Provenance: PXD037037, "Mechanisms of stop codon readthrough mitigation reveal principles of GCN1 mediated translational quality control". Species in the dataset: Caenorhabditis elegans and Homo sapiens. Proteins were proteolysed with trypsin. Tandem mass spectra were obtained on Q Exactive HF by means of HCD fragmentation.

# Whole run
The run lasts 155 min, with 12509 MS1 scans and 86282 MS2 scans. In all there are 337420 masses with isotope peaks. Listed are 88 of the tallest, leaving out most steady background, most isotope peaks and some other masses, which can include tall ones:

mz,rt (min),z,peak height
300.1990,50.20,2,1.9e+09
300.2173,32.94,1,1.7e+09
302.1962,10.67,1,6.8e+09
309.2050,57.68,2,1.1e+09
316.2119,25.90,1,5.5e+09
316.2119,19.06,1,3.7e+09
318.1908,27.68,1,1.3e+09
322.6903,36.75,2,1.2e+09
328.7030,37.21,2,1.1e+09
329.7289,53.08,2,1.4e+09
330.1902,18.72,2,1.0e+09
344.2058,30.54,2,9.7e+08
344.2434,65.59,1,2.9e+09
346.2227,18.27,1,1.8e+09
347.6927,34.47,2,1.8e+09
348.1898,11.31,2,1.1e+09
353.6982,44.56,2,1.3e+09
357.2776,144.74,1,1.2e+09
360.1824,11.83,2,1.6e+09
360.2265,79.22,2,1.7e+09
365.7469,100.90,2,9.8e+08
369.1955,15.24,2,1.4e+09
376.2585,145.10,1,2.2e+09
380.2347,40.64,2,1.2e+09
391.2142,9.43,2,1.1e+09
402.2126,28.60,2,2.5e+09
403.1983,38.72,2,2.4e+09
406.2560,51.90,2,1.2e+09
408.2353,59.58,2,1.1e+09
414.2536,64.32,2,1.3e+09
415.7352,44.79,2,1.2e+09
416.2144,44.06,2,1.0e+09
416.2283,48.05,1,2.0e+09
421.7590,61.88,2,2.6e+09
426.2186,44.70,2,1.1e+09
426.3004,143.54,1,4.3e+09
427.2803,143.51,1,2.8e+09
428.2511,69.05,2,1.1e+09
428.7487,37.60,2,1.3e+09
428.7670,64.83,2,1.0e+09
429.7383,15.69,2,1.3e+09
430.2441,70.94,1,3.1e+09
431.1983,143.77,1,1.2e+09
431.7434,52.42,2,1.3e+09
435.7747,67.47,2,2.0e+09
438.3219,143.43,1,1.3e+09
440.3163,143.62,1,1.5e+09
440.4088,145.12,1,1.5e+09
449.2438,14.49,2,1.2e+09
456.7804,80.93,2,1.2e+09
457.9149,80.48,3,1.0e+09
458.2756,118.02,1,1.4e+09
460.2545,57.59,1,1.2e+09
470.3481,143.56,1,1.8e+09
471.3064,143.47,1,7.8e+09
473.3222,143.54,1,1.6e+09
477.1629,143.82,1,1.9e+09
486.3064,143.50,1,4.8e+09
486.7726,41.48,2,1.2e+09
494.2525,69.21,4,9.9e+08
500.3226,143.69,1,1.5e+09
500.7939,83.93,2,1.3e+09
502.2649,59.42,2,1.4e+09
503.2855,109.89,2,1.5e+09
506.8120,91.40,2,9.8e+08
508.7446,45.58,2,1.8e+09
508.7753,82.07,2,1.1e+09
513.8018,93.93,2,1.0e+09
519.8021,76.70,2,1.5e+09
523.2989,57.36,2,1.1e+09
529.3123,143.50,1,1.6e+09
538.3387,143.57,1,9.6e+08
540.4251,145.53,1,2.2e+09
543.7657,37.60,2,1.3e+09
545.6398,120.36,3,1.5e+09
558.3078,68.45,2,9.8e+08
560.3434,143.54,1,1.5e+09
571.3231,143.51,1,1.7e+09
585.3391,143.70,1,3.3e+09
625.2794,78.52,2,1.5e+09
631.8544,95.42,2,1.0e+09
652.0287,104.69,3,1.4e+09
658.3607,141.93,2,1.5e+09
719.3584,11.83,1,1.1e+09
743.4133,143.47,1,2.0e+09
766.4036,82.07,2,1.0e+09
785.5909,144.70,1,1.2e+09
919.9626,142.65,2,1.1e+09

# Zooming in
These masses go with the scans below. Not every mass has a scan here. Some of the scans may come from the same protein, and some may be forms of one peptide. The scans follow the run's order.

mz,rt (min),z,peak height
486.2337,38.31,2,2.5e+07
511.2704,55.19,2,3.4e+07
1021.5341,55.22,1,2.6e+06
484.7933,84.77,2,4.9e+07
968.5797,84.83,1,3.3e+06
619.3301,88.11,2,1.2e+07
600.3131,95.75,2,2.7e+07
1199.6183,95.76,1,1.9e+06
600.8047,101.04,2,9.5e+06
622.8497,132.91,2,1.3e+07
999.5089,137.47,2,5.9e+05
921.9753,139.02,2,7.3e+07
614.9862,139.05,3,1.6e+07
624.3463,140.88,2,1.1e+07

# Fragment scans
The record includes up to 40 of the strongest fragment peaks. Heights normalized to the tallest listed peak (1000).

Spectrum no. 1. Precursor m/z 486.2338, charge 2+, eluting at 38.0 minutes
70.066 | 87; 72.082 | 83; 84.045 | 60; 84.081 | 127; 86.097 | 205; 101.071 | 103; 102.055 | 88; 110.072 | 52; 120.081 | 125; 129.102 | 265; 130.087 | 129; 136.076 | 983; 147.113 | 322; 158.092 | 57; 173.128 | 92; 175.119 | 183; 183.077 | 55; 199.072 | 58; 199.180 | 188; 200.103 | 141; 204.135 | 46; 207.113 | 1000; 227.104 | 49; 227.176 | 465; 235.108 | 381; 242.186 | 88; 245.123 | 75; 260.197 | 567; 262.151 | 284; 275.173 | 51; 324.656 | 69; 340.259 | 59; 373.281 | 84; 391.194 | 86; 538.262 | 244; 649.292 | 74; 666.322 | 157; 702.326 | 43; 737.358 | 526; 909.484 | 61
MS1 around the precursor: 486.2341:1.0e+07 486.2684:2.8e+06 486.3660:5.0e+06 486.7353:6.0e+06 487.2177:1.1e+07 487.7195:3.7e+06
Marked peaks: 207.113 is a2; 136.076 is imm Y; 737.358 is y6; 235.108 is b2; 262.151 is y2; 538.262 is y4; 175.119 is y1; 666.322 is y5; 200.103 is internal AQ; 120.081 is imm F; 101.071 is imm Q; 102.055 is imm E; 391.194 is y3; 245.123 is y2-17; 649.292 is y5-17; 324.656 is y5-18(2+); 84.045 is imm E-18; 158.092 is y1-17
Possible peptides:
1. AYAQFESR [0.99]
Source protein: Putative aldehyde dehydrogenase family 7 member A1 homolog (alh-9, P46562)

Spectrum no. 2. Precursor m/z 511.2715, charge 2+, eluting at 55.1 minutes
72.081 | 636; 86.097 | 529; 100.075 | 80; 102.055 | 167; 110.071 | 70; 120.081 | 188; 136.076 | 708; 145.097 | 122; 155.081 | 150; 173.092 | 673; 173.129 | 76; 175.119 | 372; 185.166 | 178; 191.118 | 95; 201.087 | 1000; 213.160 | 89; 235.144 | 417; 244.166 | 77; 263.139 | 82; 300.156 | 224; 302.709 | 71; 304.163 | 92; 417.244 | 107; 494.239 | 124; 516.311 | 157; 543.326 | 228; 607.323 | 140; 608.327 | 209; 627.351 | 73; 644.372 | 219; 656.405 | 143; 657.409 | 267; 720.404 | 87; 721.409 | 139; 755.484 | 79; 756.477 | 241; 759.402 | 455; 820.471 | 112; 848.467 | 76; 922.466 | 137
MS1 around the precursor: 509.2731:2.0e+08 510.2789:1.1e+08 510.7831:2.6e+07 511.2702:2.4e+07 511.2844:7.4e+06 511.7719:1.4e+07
Marked peaks: 136.076 is imm Y; 72.081 is imm V; 86.097 is imm L/I; 759.402 is y6; 235.144 is a2; 175.119 is y1; 644.372 is y5; 185.166 is internal VL-28; 102.055 is imm E; 516.311 is y4; 922.466 is y7; 417.244 is y3; 304.163 is y2; 213.160 is internal VL; 263.139 is b2; 627.351 is y5-17
Possible peptides:
1. VYDQVLER [0.99]
Source protein: Putative aldehyde dehydrogenase family 7 member A1 homolog (alh-9, P46562)

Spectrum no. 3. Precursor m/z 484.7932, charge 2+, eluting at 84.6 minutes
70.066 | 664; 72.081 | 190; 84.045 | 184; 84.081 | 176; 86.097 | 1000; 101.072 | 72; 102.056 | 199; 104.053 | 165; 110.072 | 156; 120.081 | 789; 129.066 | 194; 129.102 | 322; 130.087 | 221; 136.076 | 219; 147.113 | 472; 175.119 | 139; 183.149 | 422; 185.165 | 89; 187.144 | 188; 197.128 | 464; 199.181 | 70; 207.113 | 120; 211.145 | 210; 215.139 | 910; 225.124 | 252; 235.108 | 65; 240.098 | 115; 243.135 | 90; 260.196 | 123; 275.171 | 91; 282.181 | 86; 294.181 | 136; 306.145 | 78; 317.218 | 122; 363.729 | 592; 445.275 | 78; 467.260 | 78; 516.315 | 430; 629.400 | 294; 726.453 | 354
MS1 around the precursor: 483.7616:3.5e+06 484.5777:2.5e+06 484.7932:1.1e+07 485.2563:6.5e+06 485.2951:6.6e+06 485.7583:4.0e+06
Marked peaks: 86.097 is imm L/I; 215.139 is a2; 70.066 is imm P; 363.729 is y7(2+); 147.113 is y1; 516.315 is y5; 183.149 is internal LP-28; 726.453 is y7; 129.102 is y1-18; 629.400 is y6; 225.124 is b2-18; 130.087 is y1-17; 211.145 is internal LP; 102.056 is a1; 84.045 is imm E-18; 84.081 is imm K-17; 260.196 is y2; 317.218 is y3; 243.135 is b2; 282.181 is internal PLA; 445.275 is y4; 467.260 is internal PLAQG; 101.072 is imm Q
Possible peptides:
1. ELPLAQGIK [0.99]
Source protein: Putative aldehyde dehydrogenase family 7 member A1 homolog (alh-9, P46562)

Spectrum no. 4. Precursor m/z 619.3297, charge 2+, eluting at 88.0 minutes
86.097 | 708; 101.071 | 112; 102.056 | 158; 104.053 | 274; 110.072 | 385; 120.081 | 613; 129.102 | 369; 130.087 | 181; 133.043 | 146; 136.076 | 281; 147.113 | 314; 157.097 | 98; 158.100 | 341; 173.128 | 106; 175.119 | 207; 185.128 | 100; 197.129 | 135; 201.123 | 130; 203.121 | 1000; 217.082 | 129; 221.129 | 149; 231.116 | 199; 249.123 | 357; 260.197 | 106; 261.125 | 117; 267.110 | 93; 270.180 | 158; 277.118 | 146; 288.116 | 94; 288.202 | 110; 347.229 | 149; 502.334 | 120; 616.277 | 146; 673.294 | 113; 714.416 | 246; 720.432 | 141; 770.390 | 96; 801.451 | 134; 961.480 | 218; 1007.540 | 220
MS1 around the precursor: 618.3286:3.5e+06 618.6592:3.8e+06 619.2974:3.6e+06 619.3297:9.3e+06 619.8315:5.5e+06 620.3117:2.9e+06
Marked peaks: 203.121 is a2; 86.097 is imm L/I; 129.102 is y1-18; 147.113 is y1; 136.076 is imm Y; 104.053 is imm M; 1007.540 is y9; 231.116 is b2; 130.087 is y1-17; 102.056 is imm E; 347.229 is y3; 720.432 is y6
Possible peptides:
1. MVSEAPYITVK [0.90]
Source protein: Sensory neuron membrane protein 2 (scav-3, Q9XTT3)

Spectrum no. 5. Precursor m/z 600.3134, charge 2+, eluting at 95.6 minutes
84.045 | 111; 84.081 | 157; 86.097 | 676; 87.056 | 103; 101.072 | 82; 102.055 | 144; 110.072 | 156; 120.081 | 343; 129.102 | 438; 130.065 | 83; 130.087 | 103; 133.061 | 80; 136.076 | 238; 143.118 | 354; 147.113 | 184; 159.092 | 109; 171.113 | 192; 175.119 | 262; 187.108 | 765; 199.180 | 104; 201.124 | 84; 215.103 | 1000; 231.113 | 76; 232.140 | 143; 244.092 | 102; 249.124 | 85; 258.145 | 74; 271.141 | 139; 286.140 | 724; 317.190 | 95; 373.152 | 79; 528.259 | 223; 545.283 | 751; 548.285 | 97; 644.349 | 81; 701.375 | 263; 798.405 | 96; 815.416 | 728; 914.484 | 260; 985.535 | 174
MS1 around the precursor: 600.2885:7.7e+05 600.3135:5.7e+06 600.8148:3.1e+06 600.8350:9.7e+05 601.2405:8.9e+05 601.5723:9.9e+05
Marked peaks: 215.103 is b2; 187.108 is a2; 545.283 is y4; 815.416 is y7; 286.140 is b3; 143.118 is internal VA-28; 701.375 is y6; 175.119 is y1; 914.484 is y8; 528.259 is y4-17; 171.113 is internal VA; 271.141 is internal VNG; 159.092 is imm W; 87.056 is imm N; 644.349 is y5; 258.145 is a3
Possible peptides:
1. DVAVNGVPSWR [0.99]
Source protein: Sensory neuron membrane protein 2 (scav-3, Q9XTT3)

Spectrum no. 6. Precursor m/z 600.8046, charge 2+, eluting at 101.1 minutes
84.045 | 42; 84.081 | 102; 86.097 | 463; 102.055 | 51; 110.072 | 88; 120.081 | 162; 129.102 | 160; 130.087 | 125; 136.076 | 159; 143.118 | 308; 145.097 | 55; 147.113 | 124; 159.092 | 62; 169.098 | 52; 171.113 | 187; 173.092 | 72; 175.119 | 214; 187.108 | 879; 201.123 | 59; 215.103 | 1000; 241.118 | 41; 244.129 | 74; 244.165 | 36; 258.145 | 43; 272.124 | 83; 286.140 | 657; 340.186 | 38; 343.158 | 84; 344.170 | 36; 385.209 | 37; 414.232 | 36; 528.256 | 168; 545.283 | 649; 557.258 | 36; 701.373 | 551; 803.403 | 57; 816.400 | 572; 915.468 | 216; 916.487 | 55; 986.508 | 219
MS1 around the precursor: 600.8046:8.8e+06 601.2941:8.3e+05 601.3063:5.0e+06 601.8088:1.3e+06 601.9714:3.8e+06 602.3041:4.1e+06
Against scan 5, the neutral mass is about 0.98 Da heavier. Shared peaks include scan 5's b2, b3, y1, y4 and y6. Moved by the same mass: scan 5's y7 to 816.400, y8 to 915.468.
Marked peaks: 215.103 is b2; 187.108 is a2; 286.140 is b3; 545.283 is y4; 816.400 is y7; 701.373 is y6; 143.118 is internal VA-28; 986.508 is y9; 915.468 is y8; 175.119 is y1; 171.113 is internal VA; 528.256 is y4-17; 343.158 is internal AVN(deam)G; 272.124 is internal VN(deam)G; 159.092 is imm W; 258.145 is a3; 385.209 is b4; 344.170 is y2-17; 557.258 is b6
Possible peptides:
1. DVAVN(deam)GVPSWR [0.99]
Source protein: Sensory neuron membrane protein 2 (scav-3, Q9XTT3)

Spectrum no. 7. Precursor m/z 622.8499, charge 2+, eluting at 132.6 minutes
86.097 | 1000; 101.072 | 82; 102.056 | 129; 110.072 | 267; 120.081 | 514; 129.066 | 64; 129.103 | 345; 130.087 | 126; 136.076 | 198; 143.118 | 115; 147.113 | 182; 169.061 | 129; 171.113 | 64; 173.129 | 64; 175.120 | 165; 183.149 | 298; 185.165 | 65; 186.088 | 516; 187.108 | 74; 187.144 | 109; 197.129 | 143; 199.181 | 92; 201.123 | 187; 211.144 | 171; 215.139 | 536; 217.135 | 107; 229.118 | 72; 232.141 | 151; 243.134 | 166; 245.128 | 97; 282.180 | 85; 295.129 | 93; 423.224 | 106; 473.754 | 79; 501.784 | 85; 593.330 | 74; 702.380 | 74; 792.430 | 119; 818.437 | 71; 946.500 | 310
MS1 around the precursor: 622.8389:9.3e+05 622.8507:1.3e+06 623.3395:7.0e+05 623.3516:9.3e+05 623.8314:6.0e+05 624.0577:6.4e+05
Relative to scan 3, the neutral mass is about 276.11 Da heavier. The peaks in common include that scan's b2. Moved by the same mass, divided by the ion's charge: that scan's y1 to 423.224 (y3 here), y3 to 593.330 (y5 here), y5 to 792.430 (y7 here), y7(2+) to 501.784 (y9(2+) here).
Marked peaks: 86.097 is imm L/I; 215.139 is a2; 120.081 is imm F; 243.134 is b2; 102.056 is a1; 792.430 is y7; 423.224 is y3; 295.129 is y2; 501.784 is y9(2+); 282.180 is internal PLA; 101.072 is imm Q; 593.330 is y5
Possible peptides:
1. ELPLAQGIKFE [0.98]
Source protein: Putative aldehyde dehydrogenase family 7 member A1 homolog (alh-9, P46562)

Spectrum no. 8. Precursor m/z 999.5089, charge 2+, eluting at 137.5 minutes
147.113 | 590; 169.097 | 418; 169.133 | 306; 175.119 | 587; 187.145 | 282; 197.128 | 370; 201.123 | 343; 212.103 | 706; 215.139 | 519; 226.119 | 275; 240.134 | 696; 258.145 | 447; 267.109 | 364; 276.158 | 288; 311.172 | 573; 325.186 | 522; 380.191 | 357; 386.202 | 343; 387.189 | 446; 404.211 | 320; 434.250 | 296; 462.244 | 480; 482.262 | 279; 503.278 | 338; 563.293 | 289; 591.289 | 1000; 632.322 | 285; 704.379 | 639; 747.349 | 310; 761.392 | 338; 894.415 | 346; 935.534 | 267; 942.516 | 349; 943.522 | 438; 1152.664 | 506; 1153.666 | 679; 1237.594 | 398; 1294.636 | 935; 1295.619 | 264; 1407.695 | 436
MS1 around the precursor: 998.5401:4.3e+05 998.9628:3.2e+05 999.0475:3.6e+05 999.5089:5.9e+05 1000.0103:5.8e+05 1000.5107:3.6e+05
Marked peaks: 591.289 is b5; 1294.636 is y11; 212.103 is b2; 704.379 is b6; 147.113 is y1; 325.186 is b3; 462.244 is b4; 258.145 is y2-18; 387.189 is y3-17; 1407.695 is y12; 1237.594 is y10; 267.109 is internal HE; 380.191 is internal LHE; 894.415 is y7; 386.202 is y3-18; 503.278 is y4; 761.392 is b7; 404.211 is y3; 747.349 is y6; 434.250 is a4; 563.293 is a5; 276.158 is y2; 632.322 is y5
Possible peptides:
1. PNLHEIGPFVFDEVQEK [0.99]
Source protein: Sensory neuron membrane protein 2 (scav-3, Q9XTT3)

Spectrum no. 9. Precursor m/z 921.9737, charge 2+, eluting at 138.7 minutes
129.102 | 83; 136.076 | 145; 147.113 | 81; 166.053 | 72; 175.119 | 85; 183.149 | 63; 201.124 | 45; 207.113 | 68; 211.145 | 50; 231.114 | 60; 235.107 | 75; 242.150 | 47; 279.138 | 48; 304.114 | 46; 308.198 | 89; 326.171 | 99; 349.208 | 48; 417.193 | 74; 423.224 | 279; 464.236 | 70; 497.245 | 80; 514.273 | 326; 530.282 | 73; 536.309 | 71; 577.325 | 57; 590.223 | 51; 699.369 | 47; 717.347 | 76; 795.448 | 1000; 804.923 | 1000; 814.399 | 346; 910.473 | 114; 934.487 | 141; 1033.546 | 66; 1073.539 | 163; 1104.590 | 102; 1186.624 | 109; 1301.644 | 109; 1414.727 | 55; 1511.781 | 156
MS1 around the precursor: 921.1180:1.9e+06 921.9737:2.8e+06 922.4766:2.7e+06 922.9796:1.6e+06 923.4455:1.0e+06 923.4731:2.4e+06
Marked peaks: 804.923 is y14(2+); 795.448 is y7; 514.273 is y4; 423.224 is internal PPLD; 1073.539 is y9; 1511.781 is y13; 136.076 is imm Y; 910.473 is y8; 1186.624 is y10; 1301.644 is y11; 326.171 is internal PLD; 308.198 is internal PPL; 175.119 is y1; 497.245 is y4-17; 717.347 is internal PLDLYD; 235.107 is b2; 536.309 is internal PPLDL; 207.113 is a2; 183.149 is internal PL-28; 1414.727 is y12; 211.145 is internal PL; 699.369 is internal PPLDLY
Possible peptides:
1. YAPPLDLYDPALPQNR [0.99]
Source protein: Sensory neuron membrane protein 2 (scav-3, Q9XTT3)

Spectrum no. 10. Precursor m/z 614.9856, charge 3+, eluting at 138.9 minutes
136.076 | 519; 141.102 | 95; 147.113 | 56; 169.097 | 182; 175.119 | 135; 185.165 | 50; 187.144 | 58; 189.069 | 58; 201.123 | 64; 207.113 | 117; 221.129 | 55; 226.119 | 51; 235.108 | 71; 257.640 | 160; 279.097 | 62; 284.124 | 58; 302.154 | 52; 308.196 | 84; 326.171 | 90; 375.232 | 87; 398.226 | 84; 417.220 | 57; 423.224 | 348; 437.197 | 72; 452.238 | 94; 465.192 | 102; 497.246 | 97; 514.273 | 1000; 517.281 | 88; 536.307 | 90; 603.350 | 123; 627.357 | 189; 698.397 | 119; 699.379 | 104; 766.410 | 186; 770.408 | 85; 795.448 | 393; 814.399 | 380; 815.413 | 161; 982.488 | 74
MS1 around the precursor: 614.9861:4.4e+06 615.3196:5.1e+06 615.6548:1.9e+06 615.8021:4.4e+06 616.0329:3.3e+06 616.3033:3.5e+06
The same neutral mass as scan 9, in a different charge state and at about the same time. The peaks in common include scan 9's b2, y1, y4 and y7.
Marked peaks: 514.273 is y4; 136.076 is imm Y; 795.448 is y7; 423.224 is internal PPLD; 627.357 is y5; 169.097 is internal AP; 257.640 is y4(2+); 175.119 is y1; 698.397 is y6; 207.113 is a2; 497.246 is y4-17; 141.102 is internal AP-28; 536.307 is internal PPLDL; 326.171 is internal PLD; 770.408 is b7; 398.226 is y7(2+); 308.196 is internal PPL; 235.108 is b2; 279.097 is internal YD; 284.124 is internal DPA; 417.220 is y3; 226.119 is internal PQ
Possible peptides:
1. YAPPLDLYDPALPQNR [0.99]
Source protein: Sensory neuron membrane protein 2 (scav-3, Q9XTT3)

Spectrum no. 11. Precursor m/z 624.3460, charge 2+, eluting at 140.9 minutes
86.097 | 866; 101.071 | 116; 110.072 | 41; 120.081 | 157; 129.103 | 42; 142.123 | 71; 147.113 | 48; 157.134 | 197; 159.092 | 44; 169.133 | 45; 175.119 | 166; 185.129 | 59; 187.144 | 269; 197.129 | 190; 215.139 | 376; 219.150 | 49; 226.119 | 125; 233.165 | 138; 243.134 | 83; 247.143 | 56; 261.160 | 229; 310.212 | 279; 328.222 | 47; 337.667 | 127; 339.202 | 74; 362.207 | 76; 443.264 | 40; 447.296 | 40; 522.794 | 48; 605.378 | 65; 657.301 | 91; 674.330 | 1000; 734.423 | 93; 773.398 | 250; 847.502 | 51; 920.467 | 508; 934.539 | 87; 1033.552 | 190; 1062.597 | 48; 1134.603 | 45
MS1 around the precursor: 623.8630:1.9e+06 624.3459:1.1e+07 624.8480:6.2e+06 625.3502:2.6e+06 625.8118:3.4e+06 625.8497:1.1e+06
Marked peaks: 674.330 is y5; 86.097 is imm L/I; 920.467 is y7; 215.139 is b2; 310.212 is b3-18; 187.144 is a2; 773.398 is y6; 261.160 is internal IF; 197.129 is b2-18; 1033.552 is y8; 175.119 is y1; 120.081 is imm F; 233.165 is internal IF-28; 337.667 is y5(2+); 657.301 is y5-17; 243.134 is internal Q(deam)I; 362.207 is internal TIF; 247.143 is internal FV; 219.150 is internal FV-28; 328.222 is b3; 1134.603 is y9
Possible peptides:
1. LTIFVPQ(deam)IC(cam)R [0.90]
Source protein: Sensory neuron membrane protein 2 (scav-3, Q9XTT3)

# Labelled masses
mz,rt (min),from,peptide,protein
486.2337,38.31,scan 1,AYAQFESR,alh-9
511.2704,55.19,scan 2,VYDQVLER,alh-9
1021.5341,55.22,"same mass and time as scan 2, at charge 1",VYDQVLER,alh-9
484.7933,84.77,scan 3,ELPLAQGIK,alh-9
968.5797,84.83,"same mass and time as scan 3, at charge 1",ELPLAQGIK,alh-9
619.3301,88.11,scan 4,MVSEAPYITVK,scav-3
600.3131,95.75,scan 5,DVAVNGVPSWR,scav-3
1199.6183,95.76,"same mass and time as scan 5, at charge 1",DVAVNGVPSWR,scav-3
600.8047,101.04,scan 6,DVAVN(deam)GVPSWR,scav-3
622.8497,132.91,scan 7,ELPLAQGIKFE,alh-9
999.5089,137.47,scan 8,PNLHEIGPFVFDEVQEK,scav-3
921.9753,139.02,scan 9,YAPPLDLYDPALPQNR,scav-3
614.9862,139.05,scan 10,YAPPLDLYDPALPQNR,scav-3
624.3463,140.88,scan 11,LTIFVPQ(deam)IC(cam)R,scav-3

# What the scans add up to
- Scans 1, 2, 3 and 7: 4 peptides of Putative aldehyde dehydrogenase family 7 member A1 homolog (alh-9, P46562). These scans cover residues 332-339, 343-350 and 521-531 of its 531 residues.
- Scans 4, 5, 6, 8, 9, 10 and 11: 5 peptides of Sensory neuron membrane protein 2 (scav-3, Q9XTT3). These scans cover residues 94-110, 180-190, 295-304 and 313-339 of its 534 residues.